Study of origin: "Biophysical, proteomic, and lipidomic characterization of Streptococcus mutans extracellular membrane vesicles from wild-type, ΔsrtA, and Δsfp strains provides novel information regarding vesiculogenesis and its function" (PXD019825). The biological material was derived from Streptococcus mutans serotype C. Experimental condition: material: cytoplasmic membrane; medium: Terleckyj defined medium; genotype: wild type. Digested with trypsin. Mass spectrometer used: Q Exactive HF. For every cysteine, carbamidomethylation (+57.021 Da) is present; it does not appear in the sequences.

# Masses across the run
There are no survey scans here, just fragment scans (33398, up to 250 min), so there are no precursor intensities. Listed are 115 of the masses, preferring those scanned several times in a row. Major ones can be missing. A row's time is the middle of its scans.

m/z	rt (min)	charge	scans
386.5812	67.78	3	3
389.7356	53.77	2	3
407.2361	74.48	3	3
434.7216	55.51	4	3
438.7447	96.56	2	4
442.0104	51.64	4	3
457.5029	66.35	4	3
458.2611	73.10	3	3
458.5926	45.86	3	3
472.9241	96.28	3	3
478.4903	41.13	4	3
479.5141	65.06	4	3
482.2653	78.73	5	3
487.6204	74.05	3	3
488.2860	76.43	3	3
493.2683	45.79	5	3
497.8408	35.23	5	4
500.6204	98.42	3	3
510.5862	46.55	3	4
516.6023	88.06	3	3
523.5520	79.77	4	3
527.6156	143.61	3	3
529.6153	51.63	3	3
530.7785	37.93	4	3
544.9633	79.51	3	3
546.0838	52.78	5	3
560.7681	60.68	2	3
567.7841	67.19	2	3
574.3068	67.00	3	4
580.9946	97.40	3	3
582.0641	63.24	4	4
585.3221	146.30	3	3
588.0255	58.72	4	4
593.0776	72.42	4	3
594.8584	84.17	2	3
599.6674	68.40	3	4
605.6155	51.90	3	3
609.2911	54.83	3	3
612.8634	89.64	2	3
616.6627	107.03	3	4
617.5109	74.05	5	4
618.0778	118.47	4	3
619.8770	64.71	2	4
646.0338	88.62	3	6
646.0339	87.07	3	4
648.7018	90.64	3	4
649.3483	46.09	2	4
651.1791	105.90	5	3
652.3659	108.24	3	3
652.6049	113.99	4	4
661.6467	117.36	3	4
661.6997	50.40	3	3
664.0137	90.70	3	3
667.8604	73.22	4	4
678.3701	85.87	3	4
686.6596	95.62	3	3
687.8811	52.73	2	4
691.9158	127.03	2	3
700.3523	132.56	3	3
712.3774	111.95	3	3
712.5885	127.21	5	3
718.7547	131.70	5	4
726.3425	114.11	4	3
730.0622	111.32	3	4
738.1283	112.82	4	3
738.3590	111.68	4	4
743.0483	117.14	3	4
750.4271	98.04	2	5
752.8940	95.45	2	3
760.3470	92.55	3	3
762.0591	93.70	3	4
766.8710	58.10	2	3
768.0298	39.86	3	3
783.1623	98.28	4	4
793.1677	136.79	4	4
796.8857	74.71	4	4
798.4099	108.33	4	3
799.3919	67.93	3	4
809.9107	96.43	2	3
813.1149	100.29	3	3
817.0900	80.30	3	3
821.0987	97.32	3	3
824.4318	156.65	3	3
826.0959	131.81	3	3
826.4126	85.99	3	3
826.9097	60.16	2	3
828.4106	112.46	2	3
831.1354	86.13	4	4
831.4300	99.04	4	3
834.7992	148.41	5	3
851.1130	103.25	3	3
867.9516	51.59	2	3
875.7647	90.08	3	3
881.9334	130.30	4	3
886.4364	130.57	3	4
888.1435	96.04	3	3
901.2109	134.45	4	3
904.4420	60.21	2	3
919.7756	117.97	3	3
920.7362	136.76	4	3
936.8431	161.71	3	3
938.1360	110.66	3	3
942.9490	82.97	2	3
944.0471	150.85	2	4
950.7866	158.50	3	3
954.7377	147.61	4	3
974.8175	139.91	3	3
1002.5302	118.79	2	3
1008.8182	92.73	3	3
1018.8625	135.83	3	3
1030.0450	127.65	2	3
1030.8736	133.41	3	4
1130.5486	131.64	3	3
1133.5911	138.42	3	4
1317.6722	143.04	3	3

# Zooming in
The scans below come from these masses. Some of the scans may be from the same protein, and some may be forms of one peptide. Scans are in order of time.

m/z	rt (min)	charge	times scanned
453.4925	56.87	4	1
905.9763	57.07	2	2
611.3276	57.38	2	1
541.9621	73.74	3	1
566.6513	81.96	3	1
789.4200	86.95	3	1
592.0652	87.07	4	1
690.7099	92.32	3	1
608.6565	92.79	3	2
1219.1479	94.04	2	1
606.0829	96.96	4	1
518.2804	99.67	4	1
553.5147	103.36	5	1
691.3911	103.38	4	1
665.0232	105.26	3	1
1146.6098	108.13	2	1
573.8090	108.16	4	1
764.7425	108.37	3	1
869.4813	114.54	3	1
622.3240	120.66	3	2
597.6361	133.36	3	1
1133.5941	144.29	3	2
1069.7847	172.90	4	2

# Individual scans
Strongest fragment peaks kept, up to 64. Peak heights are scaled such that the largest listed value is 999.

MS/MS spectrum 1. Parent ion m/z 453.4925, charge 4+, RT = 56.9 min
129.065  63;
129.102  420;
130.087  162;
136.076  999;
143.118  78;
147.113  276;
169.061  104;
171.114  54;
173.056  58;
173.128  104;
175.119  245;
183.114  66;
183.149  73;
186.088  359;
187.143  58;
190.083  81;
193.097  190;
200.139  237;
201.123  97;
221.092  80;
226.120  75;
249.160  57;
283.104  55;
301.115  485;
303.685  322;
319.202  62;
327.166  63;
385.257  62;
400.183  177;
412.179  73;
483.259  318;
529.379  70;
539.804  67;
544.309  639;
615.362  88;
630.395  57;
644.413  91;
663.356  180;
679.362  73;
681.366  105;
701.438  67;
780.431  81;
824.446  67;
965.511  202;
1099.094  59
Possible peptides:
* DGQVIGYLGQVHPQTAK: 0.99
Protein: Phenylalanine--tRNA ligase beta subunit (pheT, Q8CWX2)
Interpreted peaks:
136.076: imm(Y)
544.309: y5
301.115: b3
129.102: y1-H2O
186.088: int GQ
483.259: y9++
147.113: y1
200.139: y2-H2O
965.511: y9
193.097: int GY-CO
663.356: y6-H2O
400.183: b4
130.087: y1-NH3
681.366: y6
201.123: y2-NH3
780.431: y7
221.092: int GY
143.118: int IG-CO
226.120: int PQ
539.804: y10++
327.166: int PQT
319.202: y3
173.056: b2
283.104: b3-H2O
171.114: int IG

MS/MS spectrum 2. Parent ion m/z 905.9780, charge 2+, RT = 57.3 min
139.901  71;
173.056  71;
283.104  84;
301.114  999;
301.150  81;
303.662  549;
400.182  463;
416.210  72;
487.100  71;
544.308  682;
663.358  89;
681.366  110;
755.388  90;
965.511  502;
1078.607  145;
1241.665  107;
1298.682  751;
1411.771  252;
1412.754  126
The same neutral mass as scan 1, in a different charge state and at about the same time. Shared peaks include scan 1's b2, b3, b4, y5, y6 and y9.
Possible peptides:
* DGQVIGYLGQVHPQTAK: 0.99
Protein: Phenylalanine--tRNA ligase beta subunit (pheT, Q8CWX2)
Interpreted peaks:
301.114: b3
1298.682: y12
544.308: y5
965.511: y9
400.182: b4
1411.771: y13
1078.607: y10
681.366: y6
1241.665: y11
663.358: y6-H2O
283.104: b3-H2O
301.150: int QTA
173.056: b2

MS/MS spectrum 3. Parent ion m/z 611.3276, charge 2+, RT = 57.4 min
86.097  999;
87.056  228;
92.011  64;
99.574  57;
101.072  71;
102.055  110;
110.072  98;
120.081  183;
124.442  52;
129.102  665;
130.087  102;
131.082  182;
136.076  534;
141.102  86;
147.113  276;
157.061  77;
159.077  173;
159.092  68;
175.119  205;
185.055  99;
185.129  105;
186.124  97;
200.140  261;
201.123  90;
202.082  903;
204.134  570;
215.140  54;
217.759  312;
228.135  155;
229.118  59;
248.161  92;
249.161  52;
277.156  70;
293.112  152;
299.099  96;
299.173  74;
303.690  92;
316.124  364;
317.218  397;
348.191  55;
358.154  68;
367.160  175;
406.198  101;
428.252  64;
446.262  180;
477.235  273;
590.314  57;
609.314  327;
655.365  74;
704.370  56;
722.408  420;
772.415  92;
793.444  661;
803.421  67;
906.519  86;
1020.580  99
Possible peptides:
* SNNLALYEIGK: 0.99
Protein: Phenylalanine--tRNA ligase beta subunit (pheT, Q8CWX2)
Interpreted peaks:
86.097: imm(L/I)
202.082: b2
129.102: y1-H2O
793.444: y7
204.134: y2
136.076: imm(Y)
722.408: y6
317.218: y3
316.124: b3
609.314: y5
147.113: y1
477.235: int ALYE
200.140: int NL-CO
87.056: imm(N)
446.262: y4
228.135: int NL
293.112: int YE
102.055: imm(E)
185.129: int LA
130.087: y1-NH3
406.198: int LYE
185.055: b2-NH3
1020.580: y9
186.124: y2-H2O
299.099: b3-NH3
906.519: y8
299.173: int NLA
277.156: int LY
428.252: y4-H2O
348.191: int ALY
249.161: int LY-CO

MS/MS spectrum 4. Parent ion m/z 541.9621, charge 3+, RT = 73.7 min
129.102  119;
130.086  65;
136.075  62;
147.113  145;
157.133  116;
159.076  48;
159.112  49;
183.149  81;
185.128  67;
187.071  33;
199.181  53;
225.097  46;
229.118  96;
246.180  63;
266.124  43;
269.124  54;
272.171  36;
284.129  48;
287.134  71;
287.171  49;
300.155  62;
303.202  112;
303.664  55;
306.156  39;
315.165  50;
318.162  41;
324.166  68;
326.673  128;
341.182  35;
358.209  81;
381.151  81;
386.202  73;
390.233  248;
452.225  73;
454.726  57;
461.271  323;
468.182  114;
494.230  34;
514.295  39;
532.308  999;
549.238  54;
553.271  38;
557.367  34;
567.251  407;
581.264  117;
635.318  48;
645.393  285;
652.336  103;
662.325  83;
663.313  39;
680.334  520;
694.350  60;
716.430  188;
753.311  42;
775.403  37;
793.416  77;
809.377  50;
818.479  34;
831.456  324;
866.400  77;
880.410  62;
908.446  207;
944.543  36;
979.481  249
Possible peptides:
* VSHQDILDAIAASGVK: 0.99
Protein: Phenylalanine--tRNA ligase beta subunit (pheT, Q8CWX2)
Interpreted peaks:
532.308: y6
680.334: b6
567.251: b5
831.456: y9
461.271: y5
645.393: y7
979.481: b9
390.233: y4
908.446: b8
716.430: y8
147.113: y1
129.102: y1-H2O
157.133: int AI-CO
468.182: int SHQD
303.202: y3
652.336: b13-H2O++
229.118: int DI
662.325: b6-H2O
381.151: int HQD
793.416: b7
452.225: b4
287.134: int AASG
324.166: b3
185.128: int AI
130.086: y1-NH3
246.180: y2
300.155: int LDA
454.726: b8++
549.238: b5-H2O
315.165: int ASGV
159.112: a2
284.129: b5++
159.076: int AS
225.097: int SH
266.124: int HQ
306.156: b3-H2O
514.295: y6-H2O
663.313: b6-NH3
775.403: b7-H2O
944.543: y10
187.071: int DA

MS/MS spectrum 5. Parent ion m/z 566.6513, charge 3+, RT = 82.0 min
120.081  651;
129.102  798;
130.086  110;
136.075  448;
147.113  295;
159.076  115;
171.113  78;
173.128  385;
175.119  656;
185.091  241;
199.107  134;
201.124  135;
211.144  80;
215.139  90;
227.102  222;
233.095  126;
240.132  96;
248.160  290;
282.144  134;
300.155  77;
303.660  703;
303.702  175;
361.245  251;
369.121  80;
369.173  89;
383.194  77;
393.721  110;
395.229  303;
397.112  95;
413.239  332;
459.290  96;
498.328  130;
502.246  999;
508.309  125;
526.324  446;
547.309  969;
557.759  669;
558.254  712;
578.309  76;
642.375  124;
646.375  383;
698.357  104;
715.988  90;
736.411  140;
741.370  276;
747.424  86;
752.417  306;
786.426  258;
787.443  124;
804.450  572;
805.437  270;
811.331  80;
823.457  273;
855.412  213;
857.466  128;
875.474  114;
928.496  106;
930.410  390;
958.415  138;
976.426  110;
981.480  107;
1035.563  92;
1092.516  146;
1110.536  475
Possible peptides:
* LPTTLPEAAGTVGELTK: 0.99
Protein: Phenylalanine--tRNA ligase beta subunit (pheT, Q8CWX2)
Interpreted peaks:
547.309: y5
129.102: y1-H2O
804.450: y8
526.324: b5
646.375: y6
413.239: b4
752.417: b7
395.229: b4-H2O
147.113: y1
248.160: y2
823.457: b8
805.437: b8-H2O
361.245: y3
282.144: int PTT-H2O
498.328: a5
857.466: y9-H2O
508.309: b5-H2O
875.474: y9
130.086: y1-NH3
393.721: y8-H2O++
747.424: y7
211.144: b2
300.155: int PTT

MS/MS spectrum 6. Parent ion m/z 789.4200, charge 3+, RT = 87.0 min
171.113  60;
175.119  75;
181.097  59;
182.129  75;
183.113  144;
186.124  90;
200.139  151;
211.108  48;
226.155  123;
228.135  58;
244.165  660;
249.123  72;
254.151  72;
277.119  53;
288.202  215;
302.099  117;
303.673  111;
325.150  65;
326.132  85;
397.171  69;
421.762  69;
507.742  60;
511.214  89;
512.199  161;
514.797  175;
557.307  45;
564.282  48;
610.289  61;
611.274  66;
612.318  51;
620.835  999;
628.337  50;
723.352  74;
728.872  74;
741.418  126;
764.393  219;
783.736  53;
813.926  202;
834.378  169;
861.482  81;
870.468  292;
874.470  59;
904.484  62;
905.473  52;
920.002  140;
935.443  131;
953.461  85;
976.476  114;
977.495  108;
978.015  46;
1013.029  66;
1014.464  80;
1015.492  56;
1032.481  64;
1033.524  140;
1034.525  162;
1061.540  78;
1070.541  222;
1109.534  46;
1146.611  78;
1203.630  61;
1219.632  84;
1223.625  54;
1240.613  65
Possible peptides:
* KSNNLALYEIGKVFEQTADPK selected as M+1: 0.99
Protein: Phenylalanine--tRNA ligase beta subunit (pheT, Q8CWX2)
Interpreted peaks:
244.165: y2
1034.525: y9
1033.524: b9
935.443: y8
741.418: b7
226.155: y2-H2O
1219.632: y11
1146.611: b10
1061.540: b19++
904.484: b8
1203.630: b11
628.337: b6
557.307: b5

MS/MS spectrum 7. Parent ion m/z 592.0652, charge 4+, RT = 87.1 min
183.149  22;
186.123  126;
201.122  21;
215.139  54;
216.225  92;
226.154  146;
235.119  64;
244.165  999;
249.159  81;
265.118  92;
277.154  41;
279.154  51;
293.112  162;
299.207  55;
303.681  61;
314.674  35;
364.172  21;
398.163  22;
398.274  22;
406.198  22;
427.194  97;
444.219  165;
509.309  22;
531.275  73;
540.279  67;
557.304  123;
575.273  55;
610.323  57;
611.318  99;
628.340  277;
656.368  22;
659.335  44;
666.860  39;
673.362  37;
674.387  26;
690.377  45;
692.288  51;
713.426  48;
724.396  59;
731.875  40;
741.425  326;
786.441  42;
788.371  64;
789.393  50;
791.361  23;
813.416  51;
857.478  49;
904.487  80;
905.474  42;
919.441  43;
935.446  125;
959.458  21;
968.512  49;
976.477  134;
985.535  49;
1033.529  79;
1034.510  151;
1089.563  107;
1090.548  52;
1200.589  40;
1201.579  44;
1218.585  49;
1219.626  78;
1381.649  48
Possible peptides:
* KSNNLALYEIGKVFEQTADPK: 0.99
Protein: Phenylalanine--tRNA ligase beta subunit (pheT, Q8CWX2)
Interpreted peaks:
244.165: y2
741.425: b7
628.340: b6
444.219: b4
293.112: int YE
1034.510: y9
226.154: y2-H2O
186.123: int GK
935.446: y8
557.304: b5
611.318: b6-NH3
427.194: b4-NH3
265.118: int YE-CO
249.159: int LY-CO
904.487: b8
1033.529: b9
1219.626: y11
531.275: y5
540.279: b5-NH3
788.371: y7
724.396: b7-NH3
610.323: y11++
299.207: int IGK
279.154: b5++
968.512: b17++
713.426: a7
659.335: y6
277.154: int LY
666.860: y12++
314.674: b6++
398.274: int IGKV
406.198: int LYE

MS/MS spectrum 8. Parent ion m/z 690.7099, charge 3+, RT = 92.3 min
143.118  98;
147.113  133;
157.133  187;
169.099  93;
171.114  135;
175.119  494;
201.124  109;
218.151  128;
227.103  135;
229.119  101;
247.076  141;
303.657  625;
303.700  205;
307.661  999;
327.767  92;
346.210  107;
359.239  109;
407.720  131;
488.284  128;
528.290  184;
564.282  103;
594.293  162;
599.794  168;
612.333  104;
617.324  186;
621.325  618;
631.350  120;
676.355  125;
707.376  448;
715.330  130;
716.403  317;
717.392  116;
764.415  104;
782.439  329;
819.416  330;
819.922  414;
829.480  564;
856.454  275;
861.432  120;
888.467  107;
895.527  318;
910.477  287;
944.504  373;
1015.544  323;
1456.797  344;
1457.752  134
Possible peptides:
* RRWDISIQADLVEEIAR: 0.99
Protein: Phenylalanine--tRNA ligase beta subunit (pheT, Q8CWX2)
Interpreted peaks:
307.661: b4++
621.325: b10++
829.480: y7
175.119: y1
944.504: y8
1456.797: y13
1015.544: y9
716.403: y6
856.454: b14++
617.324: y5
528.290: b8++
407.720: b6++
488.284: y4
201.124: int IS
359.239: y3
229.119: int DI

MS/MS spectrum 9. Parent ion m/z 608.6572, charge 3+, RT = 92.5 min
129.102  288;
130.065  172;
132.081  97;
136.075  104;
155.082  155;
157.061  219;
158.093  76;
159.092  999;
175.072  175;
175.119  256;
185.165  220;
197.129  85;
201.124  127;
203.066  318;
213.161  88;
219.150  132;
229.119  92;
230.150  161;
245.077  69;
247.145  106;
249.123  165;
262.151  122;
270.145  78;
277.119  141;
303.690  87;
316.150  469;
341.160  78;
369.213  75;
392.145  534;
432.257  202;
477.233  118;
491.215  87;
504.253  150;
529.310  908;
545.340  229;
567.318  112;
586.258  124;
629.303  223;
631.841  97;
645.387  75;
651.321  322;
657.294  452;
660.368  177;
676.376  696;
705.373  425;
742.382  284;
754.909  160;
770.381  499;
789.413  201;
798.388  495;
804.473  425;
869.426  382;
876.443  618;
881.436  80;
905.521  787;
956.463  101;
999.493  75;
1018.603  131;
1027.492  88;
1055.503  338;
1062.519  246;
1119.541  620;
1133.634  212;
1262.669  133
Possible peptides:
* SDLVFEDITKFPAVSR: 0.99
Protein: Phenylalanine--tRNA ligase beta subunit (pheT, Q8CWX2)
Interpreted peaks:
529.310: y5
905.521: y8
676.376: y6
392.145: int FED
316.150: b3
705.373: y12++
804.473: y7
203.066: b2
175.119: y1
1133.634: y10
432.257: y4
175.072: a2
754.909: y13++
1262.669: y11
1018.603: y9
262.151: y2
567.318: y10++
631.841: y11++
491.215: int VFED
158.093: y1-NH3
Further peaks fit a co-eluting peptide: ARDENAIWAFFNQSR, 3+, precursor 608.97. Ions: y4 504.253, b5 586.258, y5 651.321, b6 657.294, b7 770.381, y6 798.388, y7 869.426, b8 956.463, b9 1027.492, y8 1055.503

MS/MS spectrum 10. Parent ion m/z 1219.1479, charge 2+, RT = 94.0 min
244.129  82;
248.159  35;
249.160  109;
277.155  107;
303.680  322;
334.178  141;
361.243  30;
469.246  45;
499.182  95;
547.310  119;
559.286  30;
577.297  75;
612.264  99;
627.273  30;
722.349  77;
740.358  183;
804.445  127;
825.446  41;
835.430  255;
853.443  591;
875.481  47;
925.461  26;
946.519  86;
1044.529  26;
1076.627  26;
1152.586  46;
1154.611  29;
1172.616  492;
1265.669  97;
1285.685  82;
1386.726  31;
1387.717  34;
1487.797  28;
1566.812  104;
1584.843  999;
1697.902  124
Compared with scan 5, the neutral mass is about 739.35 Da heavier. Shared peaks include that scan's y2, y3, y5, y8 and y9. Moved by the same mass: scan 5's b4 to 1152.586 (b10 here), b5 to 1265.669 (b11 here).
Possible peptides:
* IYGYDKLPTTLPEAAGTVGELTK: 0.99
Protein: Phenylalanine--tRNA ligase beta subunit (pheT, Q8CWX2)
Interpreted peaks:
1584.843: y16
853.443: b7
1172.616: y12
835.430: b7-H2O
740.358: b6
334.178: b3
804.445: y8
1697.902: y17
547.310: y5
249.160: a2
277.155: b2
1566.812: y16-H2O
612.264: b5
1265.669: b11
499.182: int YGYD
946.519: y10
1285.685: y13
244.129: int DK
722.349: b6-H2O
875.481: y9
1152.586: b10
825.446: a7
248.159: y2
1386.726: y14
361.243: y3
1154.611: y12-H2O
1487.797: y15

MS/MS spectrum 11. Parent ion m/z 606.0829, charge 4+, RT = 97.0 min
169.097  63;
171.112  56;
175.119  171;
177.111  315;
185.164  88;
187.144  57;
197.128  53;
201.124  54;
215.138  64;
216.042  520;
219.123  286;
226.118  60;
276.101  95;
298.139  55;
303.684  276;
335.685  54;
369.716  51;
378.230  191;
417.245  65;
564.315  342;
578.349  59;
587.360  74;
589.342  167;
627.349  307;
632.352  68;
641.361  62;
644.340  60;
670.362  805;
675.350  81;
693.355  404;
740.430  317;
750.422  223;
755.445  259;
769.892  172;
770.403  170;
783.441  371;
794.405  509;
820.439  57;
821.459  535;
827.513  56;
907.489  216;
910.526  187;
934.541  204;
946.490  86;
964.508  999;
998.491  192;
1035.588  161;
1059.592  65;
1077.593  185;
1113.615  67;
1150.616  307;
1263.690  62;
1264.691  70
Possible peptides:
* SALRQNIVSGMLDTIAYNVARK selected as M+1: 0.90
Protein: Phenylalanine--tRNA ligase beta subunit (pheT, Q8CWX2)
Interpreted peaks:
670.362: b6
821.459: y7
693.355: b13++
783.441: b7
1150.616: y10
755.445: a7
750.422: y6
934.541: y8
769.892: y14++
1035.588: y9
276.101: int SGM
587.360: y5
1264.691: y11 13C
632.352: y11++
1263.690: y11
335.685: b6++

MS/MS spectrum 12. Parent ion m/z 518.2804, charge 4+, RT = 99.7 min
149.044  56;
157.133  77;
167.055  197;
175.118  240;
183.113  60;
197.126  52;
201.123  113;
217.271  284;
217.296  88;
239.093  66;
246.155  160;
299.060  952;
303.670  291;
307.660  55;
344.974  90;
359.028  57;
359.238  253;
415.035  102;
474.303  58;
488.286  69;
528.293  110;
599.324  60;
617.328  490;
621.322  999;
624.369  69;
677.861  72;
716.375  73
Same neutral mass as scan 8, in a different charge state, but 7 min later. Recurring here: scan 8's b4++, b8++, b10++, y1, y3, y4 and y5.
Possible peptides:
* RRWDISIQADLVEEIAR: 0.99
Protein: Phenylalanine--tRNA ligase beta subunit (pheT, Q8CWX2)
Interpreted peaks:
621.322: b10++
617.328: y5
359.238: y3
175.118: y1
246.155: y2
201.123: int IS
528.293: b8++
677.861: b11++
488.286: y4
183.113: int IS-H2O
307.660: b4++

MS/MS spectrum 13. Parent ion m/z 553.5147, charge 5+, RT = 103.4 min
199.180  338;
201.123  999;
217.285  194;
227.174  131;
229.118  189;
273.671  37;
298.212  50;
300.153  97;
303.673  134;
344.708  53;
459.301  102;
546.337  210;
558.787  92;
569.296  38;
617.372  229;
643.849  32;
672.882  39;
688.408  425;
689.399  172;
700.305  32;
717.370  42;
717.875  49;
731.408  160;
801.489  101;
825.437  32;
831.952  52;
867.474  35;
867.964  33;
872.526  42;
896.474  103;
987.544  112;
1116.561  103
Possible peptides:
* DIALLLSEKVSHQDILDAIAASGVKR selected as M+1: 0.90
Protein: Phenylalanine--tRNA ligase beta subunit (pheT, Q8CWX2)
Interpreted peaks:
201.123: a2
688.408: y7
199.180: int LL-CO
617.372: y6
546.337: y5
229.118: b2
227.174: int LL
987.544: y10
459.301: y4
801.489: y8
300.153: b3
344.708: y7++
831.952: b15++
298.212: int IAL
872.526: y9
273.671: y5++

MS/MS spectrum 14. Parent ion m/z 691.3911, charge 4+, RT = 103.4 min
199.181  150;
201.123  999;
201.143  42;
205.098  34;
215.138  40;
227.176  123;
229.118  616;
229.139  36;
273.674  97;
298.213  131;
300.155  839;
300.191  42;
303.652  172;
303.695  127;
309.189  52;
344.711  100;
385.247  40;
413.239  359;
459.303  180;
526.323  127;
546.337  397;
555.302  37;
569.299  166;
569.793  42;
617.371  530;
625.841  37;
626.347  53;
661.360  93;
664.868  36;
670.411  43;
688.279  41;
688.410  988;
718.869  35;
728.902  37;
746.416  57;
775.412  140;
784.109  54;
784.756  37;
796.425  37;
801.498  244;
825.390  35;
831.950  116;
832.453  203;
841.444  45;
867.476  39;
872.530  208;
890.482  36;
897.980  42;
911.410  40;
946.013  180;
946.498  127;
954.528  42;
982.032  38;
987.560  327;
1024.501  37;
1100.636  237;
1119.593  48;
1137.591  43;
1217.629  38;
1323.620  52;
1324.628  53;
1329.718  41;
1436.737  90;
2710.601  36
Possible peptides:
* DIALLLSEKVSHQDILDAIAASGVKR: 0.99
Protein: Phenylalanine--tRNA ligase beta subunit (pheT, Q8CWX2)
Interpreted peaks:
201.123: a2
688.410: y7
300.155: b3
229.118: b2
617.371: y6
546.337: y5
413.239: b4
987.560: y10
801.498: y8
1100.636: y11
872.530: y9
832.453: y16-NH3++
459.303: y4
946.013: b17++
199.181: int LL-CO
775.412: b14++
298.213: int IAL
526.323: b5
227.176: int LL
831.950: b15++
344.711: y7++
273.674: y5++
746.416: y21+++
784.109: y22+++
309.189: y6++
670.411: y7-H2O
954.528: y18++
728.902: y14++
664.868: y13++
890.482: y17++

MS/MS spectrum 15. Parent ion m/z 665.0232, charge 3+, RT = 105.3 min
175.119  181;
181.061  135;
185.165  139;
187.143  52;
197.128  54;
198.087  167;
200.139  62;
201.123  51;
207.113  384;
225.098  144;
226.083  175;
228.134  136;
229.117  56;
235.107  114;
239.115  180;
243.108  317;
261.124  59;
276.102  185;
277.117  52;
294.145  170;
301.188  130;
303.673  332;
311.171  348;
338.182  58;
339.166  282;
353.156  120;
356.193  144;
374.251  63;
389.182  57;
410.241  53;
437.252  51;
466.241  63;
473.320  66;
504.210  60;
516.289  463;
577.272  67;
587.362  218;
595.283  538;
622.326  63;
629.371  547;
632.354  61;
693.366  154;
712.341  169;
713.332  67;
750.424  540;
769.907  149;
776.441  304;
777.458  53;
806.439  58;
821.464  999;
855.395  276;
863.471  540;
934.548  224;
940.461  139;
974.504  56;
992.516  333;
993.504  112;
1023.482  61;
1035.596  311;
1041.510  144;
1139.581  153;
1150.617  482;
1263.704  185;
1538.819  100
Possible peptides:
* QNIVSGMLDTIAYNVARK: 0.99
Protein: Phenylalanine--tRNA ligase beta subunit (pheT, Q8CWX2)
Interpreted peaks:
821.464: y7
750.424: y6
1150.617: y10
207.113: int AY-CO
243.108: b2
1035.596: y9
339.166: b3-NH3
934.548: y8
587.362: y5
276.102: int SGM
1263.704: y11
226.083: b2-NH3
712.341: b7-H2O
769.907: y14++
356.193: b3
225.098: b2-H2O
1041.510: b10-H2O
940.461: b9-H2O
228.134: int NI
235.107: int AY
713.332: b7-NH3
473.320: y4
374.251: y3
200.139: int NI-CO
632.354: y11++
338.182: b3-H2O
229.117: int LD
437.252: b4-H2O
201.123: int LD-CO
Further peaks fit a co-eluting peptide: THNLEPYFESFINNLR, 3+, precursor 665.33. Ions: y1 175.119, b2 239.115, b3 353.156, b4 466.241, y4 516.289, b5 595.283, y5 629.371, y6 776.441, b7 855.395, y7 863.471, y8 992.516, y9 1139.581

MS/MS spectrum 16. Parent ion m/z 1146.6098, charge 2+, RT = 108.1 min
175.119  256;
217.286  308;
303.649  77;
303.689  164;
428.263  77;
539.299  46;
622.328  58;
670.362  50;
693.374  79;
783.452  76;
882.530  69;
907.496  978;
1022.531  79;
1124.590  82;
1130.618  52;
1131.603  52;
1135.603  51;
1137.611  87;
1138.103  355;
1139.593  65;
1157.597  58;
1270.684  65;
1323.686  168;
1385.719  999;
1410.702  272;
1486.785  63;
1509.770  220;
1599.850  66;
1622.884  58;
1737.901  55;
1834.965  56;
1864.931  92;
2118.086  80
Possible peptides:
* SALRQNIVSGMLDTIAYNVAR: 0.99
Protein: Phenylalanine--tRNA ligase beta subunit (pheT, Q8CWX2)
Interpreted peaks:
1385.719: b13
907.496: y8
1138.103: precursor-NH3++
1410.702: y13
175.119: y1
1509.770: y14
1323.686: y12
1864.931: y17
1137.611: precursor-H2O++
2118.086: b20
1022.531: y9
693.374: y6
428.263: b4
783.452: b7
882.530: b8
1599.850: b15
1139.593: b11-H2O
1270.684: b12
1486.785: b14
1622.884: y15
622.328: y5
1157.597: b11
1135.603: y10
670.362: b6
539.299: b5-NH3

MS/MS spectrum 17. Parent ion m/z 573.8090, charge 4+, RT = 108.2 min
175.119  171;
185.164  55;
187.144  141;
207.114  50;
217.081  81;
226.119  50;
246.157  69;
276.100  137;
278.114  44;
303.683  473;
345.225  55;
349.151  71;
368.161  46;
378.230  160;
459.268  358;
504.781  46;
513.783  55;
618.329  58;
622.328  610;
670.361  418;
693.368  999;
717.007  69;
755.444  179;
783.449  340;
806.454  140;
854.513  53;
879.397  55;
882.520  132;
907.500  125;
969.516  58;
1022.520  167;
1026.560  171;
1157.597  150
Same neutral mass as scan 16, at another charge and at about the same time. Shared peaks include that scan's b7, b8, b11, y1, y5, y6, y8 and y9.
Possible peptides:
* SALRQNIVSGMLDTIAYNVAR: 0.99
Protein: Phenylalanine--tRNA ligase beta subunit (pheT, Q8CWX2)
Interpreted peaks:
693.368: y6
622.328: y5
670.361: b6
459.268: y4
783.449: b7
1026.560: b10
175.119: y1
1022.520: y9
1157.597: b11
806.454: y7
276.100: int SGM
882.520: b8
907.500: y8
217.081: int DT
349.151: int AYN
246.157: y2
345.225: y3
513.783: b10++
504.781: b10-H2O++
278.114: int YN

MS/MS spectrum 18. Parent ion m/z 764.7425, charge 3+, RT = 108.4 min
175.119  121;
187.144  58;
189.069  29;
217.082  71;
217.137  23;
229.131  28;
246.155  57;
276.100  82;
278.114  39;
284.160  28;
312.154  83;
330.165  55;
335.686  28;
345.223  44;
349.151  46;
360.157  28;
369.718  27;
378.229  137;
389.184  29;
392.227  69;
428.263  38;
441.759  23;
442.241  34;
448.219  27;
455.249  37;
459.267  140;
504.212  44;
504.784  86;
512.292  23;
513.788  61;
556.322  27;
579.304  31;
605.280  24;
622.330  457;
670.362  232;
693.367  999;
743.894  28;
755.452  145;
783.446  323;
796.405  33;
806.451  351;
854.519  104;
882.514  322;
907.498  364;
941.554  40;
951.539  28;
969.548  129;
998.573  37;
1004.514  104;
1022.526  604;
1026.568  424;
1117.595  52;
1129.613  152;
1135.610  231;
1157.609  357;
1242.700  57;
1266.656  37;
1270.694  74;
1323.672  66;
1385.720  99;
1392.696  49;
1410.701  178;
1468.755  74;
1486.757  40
The same neutral mass as scan 16, in a different charge state and at about the same time. Recurring here: scan 16's y1, y5, y6, y8, y9, y10, y12 and y13.
Possible peptides:
* SALRQNIVSGMLDTIAYNVAR: 0.99
Protein: Phenylalanine--tRNA ligase beta subunit (pheT, Q8CWX2)
Interpreted peaks:
693.367: y6
1022.526: y9
622.330: y5
1026.568: b10
907.498: y8
1157.609: b11
806.451: y7
783.446: b7
882.514: b8
670.362: b6
1135.610: y10
1410.701: y13
1129.613: a11
755.452: a7
459.267: y4
969.548: b9
175.119: y1
1004.514: y9-H2O
854.519: a8
1385.720: b13
504.784: b10-H2O++
312.154: int LDT-H2O
276.100: int SGM
1270.694: b12
1468.755: b14-H2O
217.082: int DT
392.227: b7++
1323.672: y12
513.788: b10++
246.155: y2
1242.700: a12
330.165: int LDT
1117.595: y10-H2O
1392.696: y13-H2O
349.151: int AYN
345.223: y3
941.554: a9
1486.757: b14
278.114: int YN
428.263: b4
998.573: a10
1266.656: y11
442.241: y4-NH3
579.304: b11++
389.184: int SGML
189.069: int GM
360.157: int MLD
335.686: b6++
743.894: b14++
951.539: b9-H2O
229.131: y2-NH3
448.219: int AYNV
556.322: b5
441.759: b8++
512.292: int LRQN

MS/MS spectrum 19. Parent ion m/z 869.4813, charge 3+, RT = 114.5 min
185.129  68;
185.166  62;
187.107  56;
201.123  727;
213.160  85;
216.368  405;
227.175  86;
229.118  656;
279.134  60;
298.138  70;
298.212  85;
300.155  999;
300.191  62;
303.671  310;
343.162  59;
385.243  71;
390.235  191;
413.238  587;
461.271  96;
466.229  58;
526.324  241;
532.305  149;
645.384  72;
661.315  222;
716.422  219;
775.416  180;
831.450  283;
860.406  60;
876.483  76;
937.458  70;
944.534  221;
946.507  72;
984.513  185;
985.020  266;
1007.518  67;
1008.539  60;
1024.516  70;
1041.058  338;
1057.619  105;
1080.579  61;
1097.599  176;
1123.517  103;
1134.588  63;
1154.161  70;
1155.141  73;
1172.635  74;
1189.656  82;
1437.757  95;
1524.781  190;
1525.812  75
Against scan 14, the neutral mass is about 156.11 Da lighter. Recurring here: that scan's b2, b3, b4, b5 and b14++. Shifted by that mass: that scan's y7 to 532.305 (y6 here), y8 to 645.384 (y7 here), y9 to 716.422 (y8 here), y10 to 831.450 (y9 here), y11 to 944.534 (y10 here).
Possible peptides:
* DIALLLSEKVSHQDILDAIAASGVK: 0.99
Protein: Phenylalanine--tRNA ligase beta subunit (pheT, Q8CWX2)
Interpreted peaks:
300.155: b3
201.123: a2
229.118: b2
413.238: b4
1041.058: y20++
831.450: y9
985.020: y19++ 13C
526.324: b5
944.534: y10
716.422: y8
390.235: y4
1524.781: y15
984.513: y19++
775.416: b14++
1097.599: y21++
532.305: y6
1057.619: y11
461.271: y5
1437.757: y14
227.175: int LL
298.212: int IAL
1189.656: y23++
876.483: y17++
1172.635: y12
645.384: y7
385.243: a4
1154.161: y22++
185.129: int IA
187.107: y4-NH3++
Further peaks fit a co-eluting peptide: SVIDSIADYLDGDLNK, 2+, precursor 869.43. Ions: b3 300.191, y6 661.315, y8 937.458, y10 1123.517

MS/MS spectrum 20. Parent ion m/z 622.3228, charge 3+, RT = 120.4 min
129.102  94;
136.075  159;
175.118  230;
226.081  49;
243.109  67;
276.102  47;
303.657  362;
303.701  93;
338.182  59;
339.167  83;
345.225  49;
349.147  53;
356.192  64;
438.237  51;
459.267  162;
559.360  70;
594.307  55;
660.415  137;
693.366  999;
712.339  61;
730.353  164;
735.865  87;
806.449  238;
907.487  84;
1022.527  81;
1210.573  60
Relative to scan 15, the neutral mass is about 128.10 Da lighter. Recurring here: scan 15's b2 and b3. Shifted by that mass: that scan's y4 to 345.225 (y3 here), y5 to 459.267 (y4 here), y7 to 693.366 (y6 here), y8 to 806.449 (y7 here), y10 to 1022.527 (y9 here).
Possible peptides:
* QNIVSGMLDTIAYNVAR: 0.99
Protein: Phenylalanine--tRNA ligase beta subunit (pheT, Q8CWX2)
Interpreted peaks:
693.366: y6
806.449: y7
175.118: y1
730.353: b7
459.267: y4
136.075: imm(Y)
339.167: b3-NH3
1022.527: y9
243.109: b2
356.192: b3
712.339: b7-H2O
338.182: b3-H2O
438.237: b4-NH3
345.225: y3
226.081: b2-NH3
276.102: int SGM

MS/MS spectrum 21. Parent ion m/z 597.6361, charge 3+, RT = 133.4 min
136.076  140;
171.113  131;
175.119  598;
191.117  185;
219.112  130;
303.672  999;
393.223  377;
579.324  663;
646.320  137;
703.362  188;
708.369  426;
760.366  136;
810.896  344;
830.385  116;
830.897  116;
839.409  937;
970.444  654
Possible peptides:
* LGTDLVFSDIESVFAR + a sodium ion in place of a proton (+21.982 Da) (site open): 0.90
Protein: Phenylalanine--tRNA ligase beta subunit (pheT, Q8CWX2)
Interpreted peaks:
839.409: y15++
579.324: y5
970.444: b9
175.119: y1
708.369: y6
393.223: y3
810.896: y14++
191.117: int FA-CO
646.320: y11++
760.366: y13++
171.113: b2
219.112: int FA
830.897: y15-NH3++

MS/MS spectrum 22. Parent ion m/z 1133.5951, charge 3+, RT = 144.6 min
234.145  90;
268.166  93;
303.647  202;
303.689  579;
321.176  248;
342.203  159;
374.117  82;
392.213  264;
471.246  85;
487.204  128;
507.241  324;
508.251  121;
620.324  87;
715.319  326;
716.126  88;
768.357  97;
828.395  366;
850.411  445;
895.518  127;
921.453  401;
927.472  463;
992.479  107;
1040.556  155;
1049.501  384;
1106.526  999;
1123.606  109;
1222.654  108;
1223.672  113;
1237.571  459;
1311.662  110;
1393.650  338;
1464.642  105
Possible peptides:
* DLIEEDLVITVADKPVALAGVMGGAATEIDASSK: 0.99
Protein: Phenylalanine--tRNA ligase beta subunit (pheT, Q8CWX2)
Interpreted peaks:
1106.526: y12
927.472: b8
1237.571: y13
850.411: y8
921.453: y9
1049.501: y11
828.395: b7
1393.650: y15
715.319: b6
507.241: y5
392.213: y4
321.176: y3
342.203: b3
1040.556: b9
487.204: int IEED
1123.606: b10-H2O
1222.654: b11-H2O
992.479: y10
268.166: int PVA
234.145: y2
620.324: y6
471.246: b4
374.117: int EED

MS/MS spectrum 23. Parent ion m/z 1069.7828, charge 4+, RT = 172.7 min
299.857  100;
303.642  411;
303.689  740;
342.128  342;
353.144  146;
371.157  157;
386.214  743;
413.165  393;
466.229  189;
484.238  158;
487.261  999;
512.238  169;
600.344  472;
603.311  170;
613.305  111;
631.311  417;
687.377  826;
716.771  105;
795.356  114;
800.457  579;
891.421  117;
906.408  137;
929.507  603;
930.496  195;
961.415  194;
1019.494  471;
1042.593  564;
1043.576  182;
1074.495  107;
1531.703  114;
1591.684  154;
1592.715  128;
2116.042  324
Possible peptides:
* EYSDGIQILPEDAVPGESIFPYLDLDDEIIELSITPNR: 0.90
Protein: Phenylalanine--tRNA ligase beta subunit (pheT, Q8CWX2)
Interpreted peaks:
487.261: y4
687.377: y6
386.214: y3
929.507: y8
800.457: y7
1042.593: y9
600.344: y5
1019.494: b9
631.311: int PGESIF
413.165: int PEDA
342.128: int PED
2116.042: y18
484.238: int PGESI
371.157: int PGES
906.408: b8

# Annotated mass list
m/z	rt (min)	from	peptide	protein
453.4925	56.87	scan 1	DGQVIGYLGQVHPQTAK	pheT
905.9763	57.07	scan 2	DGQVIGYLGQVHPQTAK	pheT
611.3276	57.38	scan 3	SNNLALYEIGK	pheT
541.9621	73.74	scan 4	VSHQDILDAIAASGVK	pheT
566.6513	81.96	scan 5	LPTTLPEAAGTVGELTK	pheT
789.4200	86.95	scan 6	KSNNLALYEIGKVFEQTADPK selected as M+1	pheT
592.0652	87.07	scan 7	KSNNLALYEIGKVFEQTADPK	pheT
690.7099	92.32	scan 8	RRWDISIQADLVEEIAR	pheT
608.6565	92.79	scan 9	SDLVFEDITKFPAVSR	pheT
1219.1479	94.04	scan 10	IYGYDKLPTTLPEAAGTVGELTK	pheT
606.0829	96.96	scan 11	SALRQNIVSGMLDTIAYNVARK selected as M+1	pheT
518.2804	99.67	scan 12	RRWDISIQADLVEEIAR	pheT
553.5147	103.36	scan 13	DIALLLSEKVSHQDILDAIAASGVKR selected as M+1	pheT
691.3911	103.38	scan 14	DIALLLSEKVSHQDILDAIAASGVKR	pheT
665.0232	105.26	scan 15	QNIVSGMLDTIAYNVARK	pheT
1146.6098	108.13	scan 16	SALRQNIVSGMLDTIAYNVAR	pheT
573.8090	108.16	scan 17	SALRQNIVSGMLDTIAYNVAR	pheT
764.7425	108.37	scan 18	SALRQNIVSGMLDTIAYNVAR	pheT
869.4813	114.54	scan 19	DIALLLSEKVSHQDILDAIAASGVK	pheT
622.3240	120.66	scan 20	QNIVSGMLDTIAYNVAR	pheT
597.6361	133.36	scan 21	LGTDLVFSDIESVFAR and a sodium ion in place of a proton (+21.982 Da), position not fixed by the fragments	pheT
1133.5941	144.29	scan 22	DLIEEDLVITVADKPVALAGVMGGAATEIDASSK	pheT
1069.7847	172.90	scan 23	EYSDGIQILPEDAVPGESIFPYLDLDDEIIELSITPNR	pheT

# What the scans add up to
- Scans 1, 2, 3, 4, 5, 6, 7, 8, 9, 10, 11, 12, 13, 14, 15, 16, 17, 18, 19, 20, 21, 22 and 23: 17 peptides of Phenylalanine--tRNA ligase beta subunit (pheT, Q8CWX2). These scans cover residues 134-171, 302-335, 422-437, 456-495, 548-589, 661-677 and 700-741 of its 801 residues.